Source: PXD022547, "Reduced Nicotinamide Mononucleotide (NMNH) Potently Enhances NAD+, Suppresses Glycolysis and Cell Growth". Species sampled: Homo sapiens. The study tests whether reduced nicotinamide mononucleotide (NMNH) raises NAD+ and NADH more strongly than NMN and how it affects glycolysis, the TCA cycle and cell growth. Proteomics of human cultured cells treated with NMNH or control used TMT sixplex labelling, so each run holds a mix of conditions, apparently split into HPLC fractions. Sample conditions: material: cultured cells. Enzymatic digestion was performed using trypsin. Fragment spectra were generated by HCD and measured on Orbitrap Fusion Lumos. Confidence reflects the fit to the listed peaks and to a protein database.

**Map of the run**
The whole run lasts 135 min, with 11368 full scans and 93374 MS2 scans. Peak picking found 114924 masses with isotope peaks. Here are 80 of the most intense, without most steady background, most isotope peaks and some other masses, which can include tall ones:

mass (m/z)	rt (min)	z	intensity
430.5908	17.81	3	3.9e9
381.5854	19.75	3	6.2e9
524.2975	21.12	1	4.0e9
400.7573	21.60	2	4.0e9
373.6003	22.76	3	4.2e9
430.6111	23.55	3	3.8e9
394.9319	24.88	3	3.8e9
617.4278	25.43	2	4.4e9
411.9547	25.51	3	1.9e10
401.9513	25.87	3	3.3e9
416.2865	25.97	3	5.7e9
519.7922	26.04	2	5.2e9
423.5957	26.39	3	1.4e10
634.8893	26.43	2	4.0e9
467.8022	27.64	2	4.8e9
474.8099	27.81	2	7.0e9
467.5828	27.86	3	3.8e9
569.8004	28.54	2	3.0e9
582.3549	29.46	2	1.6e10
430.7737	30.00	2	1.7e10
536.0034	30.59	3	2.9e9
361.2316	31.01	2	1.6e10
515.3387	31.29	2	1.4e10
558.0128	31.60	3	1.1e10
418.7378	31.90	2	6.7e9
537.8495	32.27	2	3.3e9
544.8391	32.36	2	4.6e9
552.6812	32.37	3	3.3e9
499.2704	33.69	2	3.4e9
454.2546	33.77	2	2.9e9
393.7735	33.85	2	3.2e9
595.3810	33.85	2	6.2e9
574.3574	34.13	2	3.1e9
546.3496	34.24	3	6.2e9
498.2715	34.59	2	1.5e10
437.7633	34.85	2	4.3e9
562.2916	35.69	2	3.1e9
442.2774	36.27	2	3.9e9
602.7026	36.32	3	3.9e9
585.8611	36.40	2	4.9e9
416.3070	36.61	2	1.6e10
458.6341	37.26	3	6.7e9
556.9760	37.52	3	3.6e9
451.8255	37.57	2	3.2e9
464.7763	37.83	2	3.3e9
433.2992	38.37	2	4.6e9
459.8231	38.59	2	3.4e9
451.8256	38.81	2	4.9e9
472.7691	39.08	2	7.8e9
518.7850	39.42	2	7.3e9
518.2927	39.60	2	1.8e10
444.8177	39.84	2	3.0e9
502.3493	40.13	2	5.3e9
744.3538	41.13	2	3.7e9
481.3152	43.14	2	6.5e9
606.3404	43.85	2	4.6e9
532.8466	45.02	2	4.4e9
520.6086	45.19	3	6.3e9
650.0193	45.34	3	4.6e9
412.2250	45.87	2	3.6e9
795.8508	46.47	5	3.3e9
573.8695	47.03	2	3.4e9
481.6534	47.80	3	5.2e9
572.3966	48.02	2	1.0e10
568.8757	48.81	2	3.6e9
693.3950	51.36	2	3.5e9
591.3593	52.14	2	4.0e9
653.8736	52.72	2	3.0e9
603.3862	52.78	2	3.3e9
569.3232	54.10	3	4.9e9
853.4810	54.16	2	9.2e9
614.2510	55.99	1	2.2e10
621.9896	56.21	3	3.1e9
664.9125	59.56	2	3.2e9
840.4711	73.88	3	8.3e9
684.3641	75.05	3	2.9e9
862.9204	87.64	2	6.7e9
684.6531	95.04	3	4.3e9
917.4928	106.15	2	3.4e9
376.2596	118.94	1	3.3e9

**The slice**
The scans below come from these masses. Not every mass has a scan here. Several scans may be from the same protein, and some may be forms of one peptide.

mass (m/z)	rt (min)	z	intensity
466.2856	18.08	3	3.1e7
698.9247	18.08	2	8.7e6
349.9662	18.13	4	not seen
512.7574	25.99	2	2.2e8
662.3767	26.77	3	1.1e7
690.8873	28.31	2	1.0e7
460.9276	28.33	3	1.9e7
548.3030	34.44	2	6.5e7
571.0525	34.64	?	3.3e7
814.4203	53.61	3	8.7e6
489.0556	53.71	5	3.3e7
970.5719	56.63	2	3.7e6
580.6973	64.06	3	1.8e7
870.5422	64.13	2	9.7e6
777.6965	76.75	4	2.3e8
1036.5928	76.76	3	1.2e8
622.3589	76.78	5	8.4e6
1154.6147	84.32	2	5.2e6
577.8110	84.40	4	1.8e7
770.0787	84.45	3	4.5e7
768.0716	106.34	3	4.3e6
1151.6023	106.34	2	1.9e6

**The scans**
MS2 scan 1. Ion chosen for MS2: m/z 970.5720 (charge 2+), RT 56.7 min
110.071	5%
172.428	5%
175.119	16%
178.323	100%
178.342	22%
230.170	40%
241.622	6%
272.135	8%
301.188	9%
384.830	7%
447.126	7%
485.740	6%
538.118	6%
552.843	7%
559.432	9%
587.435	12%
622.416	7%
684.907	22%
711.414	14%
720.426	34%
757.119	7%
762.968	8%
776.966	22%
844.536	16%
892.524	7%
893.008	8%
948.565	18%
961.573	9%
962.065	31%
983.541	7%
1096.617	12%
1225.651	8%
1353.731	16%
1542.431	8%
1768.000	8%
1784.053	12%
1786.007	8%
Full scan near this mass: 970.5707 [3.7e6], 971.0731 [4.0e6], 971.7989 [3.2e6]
Shortlist:
1) (tmt)-K(tmt)QEIFYTAIVNR (0.99)
Marked peaks: 230.170 (tag ion) | 720.426 (b8(2+)) | 962.065 (p-17(2+)) | 776.966 (b9(2+)) | 684.907 (b7(2+)) | 175.119 (y1) | 1353.731 (y11) | 844.536 (b3) | 711.414 (b8-18(2+)) | 1096.617 (y9) | 587.435 (b1) | 961.573 (p-18(2+)) | 559.432 (a1) | 272.135 (y2-17) | 983.541 (y8)

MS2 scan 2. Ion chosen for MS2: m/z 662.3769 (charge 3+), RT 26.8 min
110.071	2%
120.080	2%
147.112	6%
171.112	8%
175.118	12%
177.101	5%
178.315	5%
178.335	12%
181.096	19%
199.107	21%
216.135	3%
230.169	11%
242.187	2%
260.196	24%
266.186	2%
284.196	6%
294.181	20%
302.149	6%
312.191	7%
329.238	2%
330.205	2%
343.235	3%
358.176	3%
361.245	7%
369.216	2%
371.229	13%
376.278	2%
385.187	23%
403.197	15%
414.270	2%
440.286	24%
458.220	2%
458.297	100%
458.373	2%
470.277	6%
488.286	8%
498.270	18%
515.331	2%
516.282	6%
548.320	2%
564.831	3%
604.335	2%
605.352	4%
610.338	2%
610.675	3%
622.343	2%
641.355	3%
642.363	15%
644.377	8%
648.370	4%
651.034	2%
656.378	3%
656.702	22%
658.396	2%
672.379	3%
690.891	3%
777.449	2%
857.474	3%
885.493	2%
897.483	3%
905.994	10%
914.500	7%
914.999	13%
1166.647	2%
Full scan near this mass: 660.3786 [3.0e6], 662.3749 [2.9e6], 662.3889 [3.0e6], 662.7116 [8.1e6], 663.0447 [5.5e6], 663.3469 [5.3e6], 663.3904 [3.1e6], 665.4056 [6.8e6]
Shortlist:
1) (tmt)-VQERDK(tmt)EPLQER (0.90)
Marked peaks: 656.702 (p-17(3+)) | 642.363 (y5) | 175.118 (y1) | 230.169 (tag ion) | 905.994 (b11(2+)) | 672.379 (b7(2+)) | 656.378 (p-18(3+)) | 897.483 (b11-17(2+)) | 564.831 (y7(2+)) | 857.474 (b5) | 622.343 (y8(2+)) | 329.238 (b1) | 777.449 (b9(2+))

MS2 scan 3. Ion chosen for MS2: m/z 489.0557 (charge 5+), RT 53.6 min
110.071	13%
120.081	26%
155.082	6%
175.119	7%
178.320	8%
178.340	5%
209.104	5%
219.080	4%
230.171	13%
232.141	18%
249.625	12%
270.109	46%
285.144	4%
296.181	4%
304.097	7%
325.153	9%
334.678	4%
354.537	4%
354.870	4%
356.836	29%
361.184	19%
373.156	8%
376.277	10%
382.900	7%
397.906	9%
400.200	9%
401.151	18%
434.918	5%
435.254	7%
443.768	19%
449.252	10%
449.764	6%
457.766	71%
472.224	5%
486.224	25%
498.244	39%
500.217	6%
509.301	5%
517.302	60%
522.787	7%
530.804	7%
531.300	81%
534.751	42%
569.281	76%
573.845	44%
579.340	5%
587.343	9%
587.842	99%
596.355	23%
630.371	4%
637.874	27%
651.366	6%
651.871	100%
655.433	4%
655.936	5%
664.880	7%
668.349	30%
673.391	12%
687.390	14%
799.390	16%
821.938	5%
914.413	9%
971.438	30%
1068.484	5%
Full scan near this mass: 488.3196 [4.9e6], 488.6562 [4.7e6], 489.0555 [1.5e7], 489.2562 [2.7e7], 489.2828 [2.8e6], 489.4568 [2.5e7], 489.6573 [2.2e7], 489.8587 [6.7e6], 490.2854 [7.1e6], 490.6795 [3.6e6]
Shortlist:
1) (tmt)-FFRPHFLQAPGDMVAHEGR (0.99)
Marked peaks: 651.871 (b8(2+)) | 587.842 (b7(2+)) | 531.300 (b6(2+)) | 569.281 (y5) | 457.766 (b5(2+)) | 270.109 (internal-PGD) | 534.751 (y10(2+)) | 498.244 (y4) | 668.349 (y6) | 971.438 (y9) | 356.836 (y10(3+)) | 120.081 (immonium F) | 486.224 (y9(2+)) | 361.184 (y3) | 232.141 (y2) | 401.151 (internal-PGDM) | 799.390 (y7) | 687.390 (b9(2+)) | 110.071 (immonium H) | 230.171 (tag ion) | 249.625 (y4(2+)) | 449.252 (b5-17(2+)) | 914.413 (y8) | 400.200 (y7(2+)) | 435.254 (b8(3+) M+1) | 522.787 (b6-17(2+)) | 175.119 (y1) | 304.097 (internal-GDM) | 155.082 (internal-PG) | 500.217 (internal-PGDMV) | 1068.484 (y10) | 209.104 (internal-AH) | 434.918 (b8(3+)) | 821.938 (b12(2+)) | 334.678 (y6(2+)) | 354.870 (b6(3+) M+1) | 285.144 (y5(2+)) | 354.537 (b6(3+))

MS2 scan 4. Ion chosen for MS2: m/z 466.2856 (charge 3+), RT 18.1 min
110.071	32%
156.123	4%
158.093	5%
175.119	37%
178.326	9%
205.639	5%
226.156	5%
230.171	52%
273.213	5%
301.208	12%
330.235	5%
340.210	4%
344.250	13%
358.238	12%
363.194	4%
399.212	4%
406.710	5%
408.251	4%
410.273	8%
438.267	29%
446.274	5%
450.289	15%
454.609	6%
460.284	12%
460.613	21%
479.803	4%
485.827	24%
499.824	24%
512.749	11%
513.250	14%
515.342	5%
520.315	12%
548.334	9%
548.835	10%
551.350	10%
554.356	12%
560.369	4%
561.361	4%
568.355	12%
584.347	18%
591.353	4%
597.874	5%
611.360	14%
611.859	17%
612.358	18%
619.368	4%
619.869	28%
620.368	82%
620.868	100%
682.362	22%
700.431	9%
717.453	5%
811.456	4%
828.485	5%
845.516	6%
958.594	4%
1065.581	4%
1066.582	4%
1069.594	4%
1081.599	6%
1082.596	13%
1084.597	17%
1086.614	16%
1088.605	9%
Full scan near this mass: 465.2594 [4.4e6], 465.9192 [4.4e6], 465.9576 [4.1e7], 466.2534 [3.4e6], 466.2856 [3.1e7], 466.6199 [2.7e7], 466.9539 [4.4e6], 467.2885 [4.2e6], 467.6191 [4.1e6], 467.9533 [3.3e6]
Shortlist:
1) (tmt)-QK(tmt)PSVHSR (0.99)
Marked peaks: 230.171 (tag ion) | 175.119 (y1) | 110.071 (immonium H) | 499.824 (b5(2+)) | 682.362 (y6) | 460.613 (p-17(3+)) | 450.289 (b4(2+)) | 568.355 (b6(2+)) | 460.284 (p-18(3+)) | 520.315 (y7(2+)) | 158.093 (y1-17) | 330.235 (a1) | 399.212 (y3)

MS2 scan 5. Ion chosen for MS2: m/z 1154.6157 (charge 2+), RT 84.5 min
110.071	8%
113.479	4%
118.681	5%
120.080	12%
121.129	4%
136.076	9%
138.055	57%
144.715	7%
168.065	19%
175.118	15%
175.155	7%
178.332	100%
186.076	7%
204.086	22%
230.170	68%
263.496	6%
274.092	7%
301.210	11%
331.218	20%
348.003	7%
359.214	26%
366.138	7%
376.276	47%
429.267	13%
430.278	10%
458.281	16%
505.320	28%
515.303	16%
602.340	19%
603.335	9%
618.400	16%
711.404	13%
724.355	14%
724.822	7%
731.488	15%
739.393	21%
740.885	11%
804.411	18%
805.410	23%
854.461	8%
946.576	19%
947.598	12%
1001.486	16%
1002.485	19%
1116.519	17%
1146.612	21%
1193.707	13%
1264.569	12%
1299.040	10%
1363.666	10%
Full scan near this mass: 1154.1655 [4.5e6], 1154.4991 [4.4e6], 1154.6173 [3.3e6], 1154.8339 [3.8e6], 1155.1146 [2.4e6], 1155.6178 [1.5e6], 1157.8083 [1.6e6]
Shortlist:
1) (tmt)-EVGSHFDDFVTNLIEK(tmt) (0.99)
Marked peaks: 230.170 (tag ion) | 376.276 (y1) | 505.320 (y2) | 359.214 (b1) | 739.393 (b5) | 331.218 (a1) | 946.576 (y6) | 1002.485 (b7 M+1) | 602.340 (b4) | 1116.519 (b8) | 458.281 (b2) | 618.400 (y3) | 515.303 (b3) | 1001.486 (b7) | 731.488 (y4) | 711.404 (a5) | 120.080 (immonium F) | 110.071 (immonium H)

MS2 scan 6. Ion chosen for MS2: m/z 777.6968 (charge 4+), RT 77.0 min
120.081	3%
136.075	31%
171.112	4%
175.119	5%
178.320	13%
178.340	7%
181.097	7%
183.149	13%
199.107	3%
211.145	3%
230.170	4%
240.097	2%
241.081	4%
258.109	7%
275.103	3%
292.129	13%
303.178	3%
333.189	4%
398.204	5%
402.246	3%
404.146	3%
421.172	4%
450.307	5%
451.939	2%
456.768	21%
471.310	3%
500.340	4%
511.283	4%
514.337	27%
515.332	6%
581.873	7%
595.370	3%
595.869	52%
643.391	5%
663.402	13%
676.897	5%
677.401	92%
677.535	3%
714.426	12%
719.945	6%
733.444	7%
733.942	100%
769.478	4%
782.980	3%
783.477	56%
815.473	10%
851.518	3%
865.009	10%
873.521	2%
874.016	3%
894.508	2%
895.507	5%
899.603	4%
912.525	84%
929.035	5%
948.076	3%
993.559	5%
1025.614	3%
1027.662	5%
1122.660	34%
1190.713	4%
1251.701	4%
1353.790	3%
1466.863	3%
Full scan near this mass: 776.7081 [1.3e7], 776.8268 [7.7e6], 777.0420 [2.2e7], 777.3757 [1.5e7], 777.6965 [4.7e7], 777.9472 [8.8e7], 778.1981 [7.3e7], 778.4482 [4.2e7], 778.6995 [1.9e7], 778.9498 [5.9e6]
Shortlist:
1) (tmt)-K(tmt)LAQQYYLVYQEPIPTAQLVQR (0.99)
Marked peaks: 733.942 (b8(2+)) | 677.401 (b7(2+)) | 912.525 (y8) | 783.477 (b9(2+)) | 595.869 (b6(2+)) | 1122.660 (y10) | 136.075 (immonium Y) | 514.337 (b5(2+)) | 456.768 (y8(2+)) | 183.149 (internal-PI-28) | 292.129 (internal-QY) | 714.426 (y6) | 865.009 (b10(2+)) | 815.473 (y7) | 258.109 (internal-QE) | 181.097 (internal-PT-18) | 515.332 (y4) | 398.204 (internal-PTAQ) | 993.559 (b12(2+)) | 450.307 (b4(2+)) | 929.035 (b11(2+)) | 643.391 (y5) | 175.119 (y1) | 1027.662 (b5) | 895.507 (y8-17) | 421.172 (internal-YQE) | 899.603 (b4) | 1251.701 (y11) | 230.170 (tag ion) | 171.112 (internal-PT-28) | 511.283 (internal-PTAQL) | 199.107 (internal-PT) | 1025.614 (y9) | 1353.790 (b7) | 211.145 (internal-PI) | 402.246 (y3) | 303.178 (y2) | 1466.863 (b8) | 240.097 (internal-QE-18) | 894.508 (y8-18)

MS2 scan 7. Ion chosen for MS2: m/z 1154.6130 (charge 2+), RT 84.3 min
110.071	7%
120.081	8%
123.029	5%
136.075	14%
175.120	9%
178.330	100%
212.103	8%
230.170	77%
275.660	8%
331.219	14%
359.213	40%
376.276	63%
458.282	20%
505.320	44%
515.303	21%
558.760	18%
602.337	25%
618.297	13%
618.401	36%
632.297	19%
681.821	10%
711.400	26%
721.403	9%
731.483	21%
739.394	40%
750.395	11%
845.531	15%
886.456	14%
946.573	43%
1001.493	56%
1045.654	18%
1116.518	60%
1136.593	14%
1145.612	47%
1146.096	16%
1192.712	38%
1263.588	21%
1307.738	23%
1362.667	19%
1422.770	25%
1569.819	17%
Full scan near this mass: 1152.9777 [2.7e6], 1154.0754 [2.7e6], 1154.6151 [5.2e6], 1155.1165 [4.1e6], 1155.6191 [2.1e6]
Same precursor as scan 5 and at about the same time. Shared peaks include scan 5's b5, b7, b8, y1, y2, y3, y4 and y6.
Shortlist:
1) (tmt)-EVGSHFDDFVTNLIEK(tmt) (0.99)
Marked peaks: 230.170 (tag ion) | 376.276 (y1) | 1116.518 (b8) | 1001.493 (b7) | 1145.612 (p-18(2+)) | 505.320 (y2) | 946.573 (y6) | 359.213 (b1) | 739.394 (b5) | 1192.712 (y8) | 618.401 (y3) | 711.400 (a5) | 602.337 (b4) | 1422.770 (y10) | 1307.738 (y9) | 1263.588 (b9) | 731.483 (y4) | 515.303 (b3) | 458.282 (b2) | 632.297 (b9(2+)) | 1362.667 (b10) | 558.760 (b8(2+)) | 1045.654 (y7) | 1569.819 (y11) | 1146.096 (p-17(2+)) | 845.531 (y5) | 331.219 (a1) | 886.456 (b6) | 681.821 (b10(2+)) | 120.081 (immonium F) | 110.071 (immonium H)

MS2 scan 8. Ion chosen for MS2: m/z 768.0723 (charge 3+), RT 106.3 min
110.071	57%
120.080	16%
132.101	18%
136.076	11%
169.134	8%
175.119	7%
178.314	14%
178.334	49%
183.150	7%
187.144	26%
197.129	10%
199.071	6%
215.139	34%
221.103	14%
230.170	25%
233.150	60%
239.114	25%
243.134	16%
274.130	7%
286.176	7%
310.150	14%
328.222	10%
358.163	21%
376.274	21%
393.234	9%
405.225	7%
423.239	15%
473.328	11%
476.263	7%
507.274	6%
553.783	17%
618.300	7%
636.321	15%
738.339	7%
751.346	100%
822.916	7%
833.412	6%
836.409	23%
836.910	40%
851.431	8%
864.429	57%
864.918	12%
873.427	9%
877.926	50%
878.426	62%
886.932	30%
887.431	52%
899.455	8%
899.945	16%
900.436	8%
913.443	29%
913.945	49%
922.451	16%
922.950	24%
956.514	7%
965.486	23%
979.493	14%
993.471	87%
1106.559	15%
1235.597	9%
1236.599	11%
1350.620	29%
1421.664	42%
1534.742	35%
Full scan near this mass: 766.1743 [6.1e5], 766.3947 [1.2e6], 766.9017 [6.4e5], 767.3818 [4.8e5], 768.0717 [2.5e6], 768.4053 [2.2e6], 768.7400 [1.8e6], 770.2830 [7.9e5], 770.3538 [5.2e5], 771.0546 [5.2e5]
Shortlist:
1) (tmt)-YNEDLELEDAIHTAILTL (0.99)
Marked peaks: 751.346 (b4) | 993.471 (b6) | 878.426 (b13-17(2+)) | 233.150 (y2) | 864.429 (b5) | 110.071 (immonium H) | 887.431 (b13(2+) M+1) | 877.926 (b13-18(2+)) | 913.945 (b14-17(2+)) | 1421.664 (b10) | 836.910 (b12(2+) M+1) | 1534.742 (b11) | 215.139 (y2-18) | 886.932 (b13(2+)) | 1350.620 (b9) | 913.443 (b14-18(2+)) | 230.170 (tag ion) | 239.114 (internal-HT) | 922.950 (b14(2+) M+1) | 836.409 (b12(2+)) | 358.163 (internal-EDL) | 132.101 (y1) | 922.451 (b14(2+)) | 243.134 (internal-LE) | 1106.559 (b7) | 636.321 (b3) | 310.150 (internal-HTA) | 221.103 (internal-HT-18) | 136.076 (immonium Y) | 1236.599 (b8 M+1) | 328.222 (y3-18) | 393.234 (b1) | 1235.597 (b8) | 286.176 (internal-TAI) | 618.300 (b3-18) | 507.274 (b2)

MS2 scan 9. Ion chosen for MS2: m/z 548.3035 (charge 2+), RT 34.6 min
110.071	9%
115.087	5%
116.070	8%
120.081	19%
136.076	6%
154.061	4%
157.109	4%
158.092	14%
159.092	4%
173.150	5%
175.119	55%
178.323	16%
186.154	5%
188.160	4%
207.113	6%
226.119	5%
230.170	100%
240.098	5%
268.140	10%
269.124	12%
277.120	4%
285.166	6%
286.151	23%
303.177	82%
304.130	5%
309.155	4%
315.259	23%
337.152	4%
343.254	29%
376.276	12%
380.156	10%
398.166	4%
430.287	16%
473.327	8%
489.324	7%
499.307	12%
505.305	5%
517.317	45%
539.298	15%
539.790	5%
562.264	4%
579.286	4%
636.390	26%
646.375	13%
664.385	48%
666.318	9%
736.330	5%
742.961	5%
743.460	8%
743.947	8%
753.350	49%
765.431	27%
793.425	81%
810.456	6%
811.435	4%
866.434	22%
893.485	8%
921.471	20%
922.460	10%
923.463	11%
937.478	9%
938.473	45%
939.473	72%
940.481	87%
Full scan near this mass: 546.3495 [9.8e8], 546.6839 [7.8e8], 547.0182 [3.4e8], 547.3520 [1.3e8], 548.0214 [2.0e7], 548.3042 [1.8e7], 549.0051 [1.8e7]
Shortlist:
1) (tmt)-ISSFEQR (0.99)
Marked peaks: 230.170 (tag ion) | 303.177 (y2) | 793.425 (b5) | 175.119 (y1) | 753.350 (y6) | 664.385 (b4) | 517.317 (b3) | 343.254 (b1) | 765.431 (a5) | 636.390 (a4) | 315.259 (a1) | 286.151 (y2-17) | 921.471 (b6) | 120.081 (immonium F) | 430.287 (b2) | 539.298 (p-18(2+)) | 158.092 (y1-17) | 646.375 (b4-18) | 499.307 (b3-18) | 666.318 (y5) | 893.485 (a6) | 489.324 (a3) | 285.166 (y2-18) | 736.330 (y6-17) | 539.790 (p-17(2+)) | 579.286 (y4) | 277.120 (internal-FE) | 157.109 (y1-18) | 562.264 (y4-17)

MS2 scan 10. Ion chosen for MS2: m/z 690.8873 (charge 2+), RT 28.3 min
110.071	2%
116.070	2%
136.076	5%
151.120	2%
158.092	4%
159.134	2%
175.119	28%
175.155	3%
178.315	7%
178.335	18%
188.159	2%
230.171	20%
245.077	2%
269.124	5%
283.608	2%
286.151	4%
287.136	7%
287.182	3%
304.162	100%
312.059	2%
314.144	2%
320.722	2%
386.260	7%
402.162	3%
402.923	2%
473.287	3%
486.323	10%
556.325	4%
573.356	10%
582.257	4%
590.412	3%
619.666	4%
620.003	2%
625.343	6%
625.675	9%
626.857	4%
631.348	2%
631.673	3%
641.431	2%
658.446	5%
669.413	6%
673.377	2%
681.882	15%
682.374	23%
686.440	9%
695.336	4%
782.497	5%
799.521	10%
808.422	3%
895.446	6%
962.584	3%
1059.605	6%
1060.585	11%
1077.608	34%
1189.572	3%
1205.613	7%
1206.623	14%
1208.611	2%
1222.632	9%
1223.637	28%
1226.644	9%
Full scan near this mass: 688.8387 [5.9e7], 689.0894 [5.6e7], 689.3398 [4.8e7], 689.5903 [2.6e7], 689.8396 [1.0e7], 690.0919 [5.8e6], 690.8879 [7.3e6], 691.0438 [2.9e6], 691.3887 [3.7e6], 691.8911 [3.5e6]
Shortlist:
1) QK(tmt)SILYDER (0.99)
Marked peaks: 304.162 (y2) | 1077.608 (b7) | 175.119 (y1) | 682.374 (p-17(2+)) | 230.171 (tag ion) | 681.882 (p-18(2+)) | 1060.585 (b7-17) | 799.521 (b5) | 573.356 (b3) | 486.323 (b2) | 686.440 (b4) | 287.136 (y2-17) | 895.446 (y7) | 1059.605 (b7-18) | 669.413 (b4-17) | 658.446 (a4) | 136.076 (immonium Y) | 782.497 (b5-17) | 286.151 (y2-18) | 158.092 (y1-17) | 695.336 (y5) | 582.257 (y4) | 556.325 (b3-17) | 626.857 (y8(2+)) | 402.162 (y3-17) | 962.584 (b6) | 808.422 (y6) | 473.287 (b6-17(2+)) | 245.077 (internal-DE)

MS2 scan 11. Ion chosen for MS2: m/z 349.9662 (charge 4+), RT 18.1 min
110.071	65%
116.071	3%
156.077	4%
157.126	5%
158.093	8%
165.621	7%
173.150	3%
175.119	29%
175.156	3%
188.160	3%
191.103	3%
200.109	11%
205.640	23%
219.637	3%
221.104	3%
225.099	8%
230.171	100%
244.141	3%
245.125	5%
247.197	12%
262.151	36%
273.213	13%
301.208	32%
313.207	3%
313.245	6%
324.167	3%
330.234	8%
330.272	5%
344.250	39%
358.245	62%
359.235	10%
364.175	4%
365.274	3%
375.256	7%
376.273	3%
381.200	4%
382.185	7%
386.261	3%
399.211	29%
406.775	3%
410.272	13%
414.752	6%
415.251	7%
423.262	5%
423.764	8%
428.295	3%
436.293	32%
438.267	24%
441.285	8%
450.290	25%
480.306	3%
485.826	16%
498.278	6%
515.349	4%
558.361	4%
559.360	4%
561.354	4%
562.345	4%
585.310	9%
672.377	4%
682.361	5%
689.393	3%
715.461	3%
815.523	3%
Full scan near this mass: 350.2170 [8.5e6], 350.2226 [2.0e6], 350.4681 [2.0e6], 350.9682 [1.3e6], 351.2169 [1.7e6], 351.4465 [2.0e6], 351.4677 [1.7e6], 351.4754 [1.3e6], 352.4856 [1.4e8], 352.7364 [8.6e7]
The same neutral mass as scan 4, in a different charge state and at about the same time. The peaks in common include that scan's b4(2+), y1, y3 and y6.
Shortlist:
1) (tmt)-QK(tmt)PSVHSR (0.99)
Marked peaks: 230.171 (tag ion) | 110.071 (immonium H) | 358.245 (b2(2+)) | 262.151 (y2) | 399.211 (y3) | 175.119 (y1) | 450.290 (b4(2+)) | 200.109 (y3(2+)) | 585.310 (y5) | 441.285 (b4-18(2+)) | 158.093 (y1-17) | 330.234 (a1) | 225.099 (internal-HS) | 382.185 (y3-17) | 498.278 (y4) | 682.361 (y6) | 245.125 (y2-17) | 381.200 (y3-18) | 191.103 (y3-18(2+)) | 406.775 (b3(2+)) | 244.141 (y2-18) | 324.167 (internal-SVH)

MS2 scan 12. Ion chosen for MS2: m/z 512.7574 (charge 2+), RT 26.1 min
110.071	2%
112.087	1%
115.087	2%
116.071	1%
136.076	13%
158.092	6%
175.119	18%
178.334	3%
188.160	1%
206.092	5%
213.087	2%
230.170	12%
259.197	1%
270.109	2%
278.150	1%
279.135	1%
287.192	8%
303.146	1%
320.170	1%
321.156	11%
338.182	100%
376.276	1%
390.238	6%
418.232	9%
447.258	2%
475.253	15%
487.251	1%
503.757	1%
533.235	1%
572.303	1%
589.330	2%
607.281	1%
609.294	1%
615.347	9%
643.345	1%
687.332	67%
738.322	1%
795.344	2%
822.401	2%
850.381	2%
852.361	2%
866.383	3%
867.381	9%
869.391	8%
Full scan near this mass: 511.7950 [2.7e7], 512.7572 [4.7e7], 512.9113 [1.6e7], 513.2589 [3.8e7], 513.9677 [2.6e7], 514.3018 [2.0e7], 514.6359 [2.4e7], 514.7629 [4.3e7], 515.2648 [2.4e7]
Shortlist:
1) (tmt)-GMGPDYR (0.99)
Marked peaks: 338.182 (y2) | 687.332 (b5) | 175.119 (y1) | 475.253 (b3) | 136.076 (immonium Y) | 230.170 (tag ion) | 321.156 (y2-17) | 418.232 (b2) | 287.192 (b1) | 390.238 (a2) | 158.092 (y1-17) | 213.087 (internal-PD) | 270.109 (internal-GPD) | 447.258 (a3) | 607.281 (y5) | 738.322 (y6) | 259.197 (a1) | 572.303 (b4) | 320.170 (y2-18) | 533.235 (y4-17) | 112.087 (immonium R-17) | 503.757 (p-18(2+))

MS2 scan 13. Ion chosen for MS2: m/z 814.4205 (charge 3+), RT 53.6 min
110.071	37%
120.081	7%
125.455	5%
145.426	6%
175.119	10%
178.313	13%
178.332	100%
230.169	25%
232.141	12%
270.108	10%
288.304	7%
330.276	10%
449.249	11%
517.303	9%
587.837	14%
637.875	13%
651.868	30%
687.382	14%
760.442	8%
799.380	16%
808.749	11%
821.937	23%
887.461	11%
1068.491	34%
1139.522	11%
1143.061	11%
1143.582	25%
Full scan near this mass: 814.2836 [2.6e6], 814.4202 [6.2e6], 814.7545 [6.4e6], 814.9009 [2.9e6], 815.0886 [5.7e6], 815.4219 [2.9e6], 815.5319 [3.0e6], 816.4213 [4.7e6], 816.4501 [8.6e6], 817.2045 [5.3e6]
Same neutral mass as scan 3, at another charge and at about the same time. The peaks in common include that scan's b7(2+), b8(2+), b9(2+), b12(2+), y1, y2, y7 and y10.
Shortlist:
1) (tmt)-FFRPHFLQAPGDMVAHEGR (0.90)
Marked peaks: 110.071 (immonium H) | 1068.491 (y10) | 651.868 (b8(2+)) | 230.169 (tag ion) | 821.937 (b12(2+)) | 799.380 (y7) | 587.837 (b7(2+)) | 687.382 (b9(2+)) | 232.141 (y2) | 887.461 (b13(2+)) | 449.249 (b5-17(2+)) | 1139.522 (y11) | 808.749 (p-17(3+)) | 270.108 (internal-PGD) | 175.119 (y1) | 760.442 (b4-17) | 120.081 (immonium F)

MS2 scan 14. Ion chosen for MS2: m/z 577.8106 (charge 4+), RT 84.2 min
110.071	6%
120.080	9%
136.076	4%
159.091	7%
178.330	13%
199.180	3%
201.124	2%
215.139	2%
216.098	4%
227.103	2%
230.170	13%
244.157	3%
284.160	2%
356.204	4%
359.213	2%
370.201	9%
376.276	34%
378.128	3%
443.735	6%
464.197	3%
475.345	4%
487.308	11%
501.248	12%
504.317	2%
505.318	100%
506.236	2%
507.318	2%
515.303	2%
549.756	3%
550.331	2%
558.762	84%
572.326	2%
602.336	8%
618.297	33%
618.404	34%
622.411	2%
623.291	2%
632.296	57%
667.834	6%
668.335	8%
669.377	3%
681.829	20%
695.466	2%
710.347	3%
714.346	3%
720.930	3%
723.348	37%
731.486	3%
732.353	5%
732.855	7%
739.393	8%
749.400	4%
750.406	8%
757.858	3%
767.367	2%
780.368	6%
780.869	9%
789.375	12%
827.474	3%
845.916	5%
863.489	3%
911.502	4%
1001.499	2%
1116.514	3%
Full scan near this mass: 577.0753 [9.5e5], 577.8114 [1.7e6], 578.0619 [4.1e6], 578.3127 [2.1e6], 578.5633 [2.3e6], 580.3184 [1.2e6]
The same neutral mass as scan 7, in a different charge state and at about the same time. The peaks in common include scan 7's b8, b8(2+), b9(2+), b10(2+), y1, y2, y3 and y4.
Shortlist:
1) (tmt)-EVGSHFDDFVTNLIEK(tmt) (0.99)
Marked peaks: 505.318 (y2) | 558.762 (b8(2+)) | 632.296 (b9(2+)) | 723.348 (b11-18(2+)) | 376.276 (y1) | 618.404 (y3) | 681.829 (b10(2+)) | 230.170 (tag ion) | 789.375 (b12(2+)) | 501.248 (b7(2+)) | 487.308 (a3) | 120.080 (immonium F) | 370.201 (b5(2+)) | 780.869 (b12-17(2+)) | 602.336 (b4) | 739.393 (b5) | 732.855 (b11(2+) M+1) | 110.071 (immonium H) | 443.735 (b6(2+)) | 780.368 (b12-18(2+)) | 845.916 (b13(2+)) | 732.353 (b11(2+)) | 216.098 (internal-TN) | 549.756 (b8-18(2+)) | 244.157 (y2-18(2+)) | 731.486 (y4) | 1116.514 (b8) | 378.128 (internal-FDD) | 623.291 (b9-18(2+)) | 515.303 (b3) | 201.124 (internal-VT) | 359.213 (b1)

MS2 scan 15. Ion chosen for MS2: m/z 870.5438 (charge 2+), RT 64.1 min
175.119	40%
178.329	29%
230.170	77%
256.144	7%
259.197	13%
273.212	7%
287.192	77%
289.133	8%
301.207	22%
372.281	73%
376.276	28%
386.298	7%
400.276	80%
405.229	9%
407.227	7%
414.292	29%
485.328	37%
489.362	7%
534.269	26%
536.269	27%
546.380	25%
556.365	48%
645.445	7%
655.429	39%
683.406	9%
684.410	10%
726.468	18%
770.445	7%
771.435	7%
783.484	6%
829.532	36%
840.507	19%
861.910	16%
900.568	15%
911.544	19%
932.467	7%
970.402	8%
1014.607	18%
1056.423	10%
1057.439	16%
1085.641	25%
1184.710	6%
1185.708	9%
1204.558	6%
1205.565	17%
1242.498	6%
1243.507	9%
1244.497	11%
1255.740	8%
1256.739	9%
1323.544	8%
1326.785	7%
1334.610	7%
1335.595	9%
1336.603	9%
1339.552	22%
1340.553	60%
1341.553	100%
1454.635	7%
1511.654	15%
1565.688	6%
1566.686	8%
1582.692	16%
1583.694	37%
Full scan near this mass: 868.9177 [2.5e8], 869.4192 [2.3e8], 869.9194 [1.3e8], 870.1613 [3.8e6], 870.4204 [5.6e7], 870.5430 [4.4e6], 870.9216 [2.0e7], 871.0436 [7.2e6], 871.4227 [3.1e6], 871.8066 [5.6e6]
Shortlist:
1) (tmt)-ALAAVAGGAPSVGIK(tmt) (0.99)
Marked peaks: 230.170 (tag ion) | 556.365 (b4) | 655.429 (b5) | 485.328 (b3) | 829.532 (y6) | 414.292 (b2) | 376.276 (y1) | 1085.641 (y10) | 546.380 (y3) | 301.207 (b1) | 840.507 (b8) | 911.544 (b9) | 1014.607 (y9) | 726.468 (b6) | 900.568 (y7) | 1256.739 (y12 M+1) | 1185.708 (y11 M+1) | 1255.740 (y12) | 386.298 (a2) | 273.212 (a1) | 1326.785 (y13) | 489.362 (y2) | 645.445 (y4) | 1184.710 (y11) | 783.484 (b7)

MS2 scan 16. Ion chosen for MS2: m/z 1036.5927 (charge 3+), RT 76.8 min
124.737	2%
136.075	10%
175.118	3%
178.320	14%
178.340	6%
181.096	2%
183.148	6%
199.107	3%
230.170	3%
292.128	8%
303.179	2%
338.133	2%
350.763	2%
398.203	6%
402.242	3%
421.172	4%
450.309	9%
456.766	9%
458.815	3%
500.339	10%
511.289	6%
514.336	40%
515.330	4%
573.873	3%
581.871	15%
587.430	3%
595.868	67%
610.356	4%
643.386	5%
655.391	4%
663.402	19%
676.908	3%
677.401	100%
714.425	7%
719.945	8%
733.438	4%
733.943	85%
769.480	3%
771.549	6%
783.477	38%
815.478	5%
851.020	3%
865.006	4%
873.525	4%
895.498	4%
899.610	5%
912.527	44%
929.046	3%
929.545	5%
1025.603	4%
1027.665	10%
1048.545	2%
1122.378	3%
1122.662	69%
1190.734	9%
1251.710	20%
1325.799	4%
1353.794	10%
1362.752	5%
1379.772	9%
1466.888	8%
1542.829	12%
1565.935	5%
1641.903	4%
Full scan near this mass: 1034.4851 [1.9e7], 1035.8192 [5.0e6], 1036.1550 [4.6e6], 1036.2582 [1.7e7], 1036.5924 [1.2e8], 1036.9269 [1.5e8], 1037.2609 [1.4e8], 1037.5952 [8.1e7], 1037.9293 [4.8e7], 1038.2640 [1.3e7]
Same neutral mass as scan 6, in a different charge state and at about the same time. Shared peaks include scan 6's y5, y6, y7, y8, y8(2+), y9, y10 and y11.
Shortlist:
1) (tmt)-K(tmt)LAQQYYLVYQEPIPTAQLVQR (0.99)
Marked peaks: 677.401 (b7(2+)) | 733.943 (b8(2+)) | 1122.662 (y10) | 595.868 (b6(2+)) | 912.527 (y8) | 514.336 (b5(2+)) | 783.477 (b9(2+)) | 1251.710 (y11) | 1542.829 (y13) | 1353.794 (b7) | 1027.665 (b5) | 136.075 (immonium Y) | 1190.734 (b6) | 456.766 (y8(2+)) | 1379.772 (y12) | 450.309 (b4(2+)) | 292.128 (internal-QY) | 1466.888 (b8) | 714.425 (y6) | 398.203 (internal-PTAQ) | 511.289 (internal-PTAQL) | 771.549 (b3) | 899.610 (b4) | 1362.752 (y12-17) | 815.478 (y7) | 1565.935 (b9) | 643.386 (y5) | 929.545 (b11(2+) M+1) | 1641.903 (y14) | 865.006 (b10(2+)) | 515.330 (y4) | 1325.799 (a7) | 1025.603 (y9) | 895.498 (y8-17) | 610.356 (internal-PTAQLV) | 421.172 (internal-YQE) | 402.242 (y3) | 929.046 (b11(2+)) | 175.118 (y1) | 587.430 (b1) | 199.107 (internal-PT) | 230.170 (tag ion) | 350.763 (b2(2+)) | 303.179 (y2) | 181.096 (internal-PT-18)

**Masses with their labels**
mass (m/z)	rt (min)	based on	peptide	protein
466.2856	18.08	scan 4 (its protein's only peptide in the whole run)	(tmt)-QK(tmt)PSVHSR	YTHDC1 (rests on one peptide)
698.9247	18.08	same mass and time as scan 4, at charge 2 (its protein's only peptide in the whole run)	(tmt)-QK(tmt)PSVHSR	YTHDC1 (rests on one peptide)
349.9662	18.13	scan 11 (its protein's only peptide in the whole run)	(tmt)-QK(tmt)PSVHSR	YTHDC1 (rests on one peptide)
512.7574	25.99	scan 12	(tmt)-GMGPDYR	PSMA2
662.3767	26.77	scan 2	(tmt)-VQERDK(tmt)EPLQER	MYPN
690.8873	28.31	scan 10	QK(tmt)SILYDER	PSMA2
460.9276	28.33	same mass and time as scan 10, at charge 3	QK(tmt)SILYDER	PSMA2
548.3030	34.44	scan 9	(tmt)-ISSFEQR	MYPN
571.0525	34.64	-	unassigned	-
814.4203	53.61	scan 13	(tmt)-FFRPHFLQAPGDMVAHEGR	MYPN
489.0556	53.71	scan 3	(tmt)-FFRPHFLQAPGDMVAHEGR	MYPN
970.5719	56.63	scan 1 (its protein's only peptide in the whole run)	(tmt)-K(tmt)QEIFYTAIVNR	HELLS (rests on one peptide)
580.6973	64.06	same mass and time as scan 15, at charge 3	(tmt)-ALAAVAGGAPSVGIK(tmt)	PSMA2
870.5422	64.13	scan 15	(tmt)-ALAAVAGGAPSVGIK(tmt)	PSMA2
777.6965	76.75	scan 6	(tmt)-K(tmt)LAQQYYLVYQEPIPTAQLVQR	PSMA2
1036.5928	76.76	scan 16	(tmt)-K(tmt)LAQQYYLVYQEPIPTAQLVQR	PSMA2
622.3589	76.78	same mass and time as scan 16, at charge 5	(tmt)-K(tmt)LAQQYYLVYQEPIPTAQLVQR	PSMA2
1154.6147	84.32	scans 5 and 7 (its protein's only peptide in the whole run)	(tmt)-EVGSHFDDFVTNLIEK(tmt)	SOAT1 (rests on one peptide)
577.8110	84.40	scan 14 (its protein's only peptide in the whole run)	(tmt)-EVGSHFDDFVTNLIEK(tmt)	SOAT1 (rests on one peptide)
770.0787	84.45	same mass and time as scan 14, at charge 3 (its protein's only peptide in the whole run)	(tmt)-EVGSHFDDFVTNLIEK(tmt)	SOAT1 (rests on one peptide)
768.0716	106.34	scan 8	(tmt)-YNEDLELEDAIHTAILTL	PSMA2
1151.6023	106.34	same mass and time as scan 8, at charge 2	(tmt)-YNEDLELEDAIHTAILTL	PSMA2

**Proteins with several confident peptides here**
- Scans 2, 3, 9 and 13: 3 peptides of Myopalladin (MYPN, Q86TC9). These scans cover residues 905-911 and 1058-1088 of its 1320 residues.
- Scans 6, 8, 10, 12, 15 and 16: 5 peptides of Proteasome subunit alpha type-2 (PSMA2, P25787). These scans cover residues 25-39, 52-60, 78-84, 92-113 and 178-195 of its 234 residues.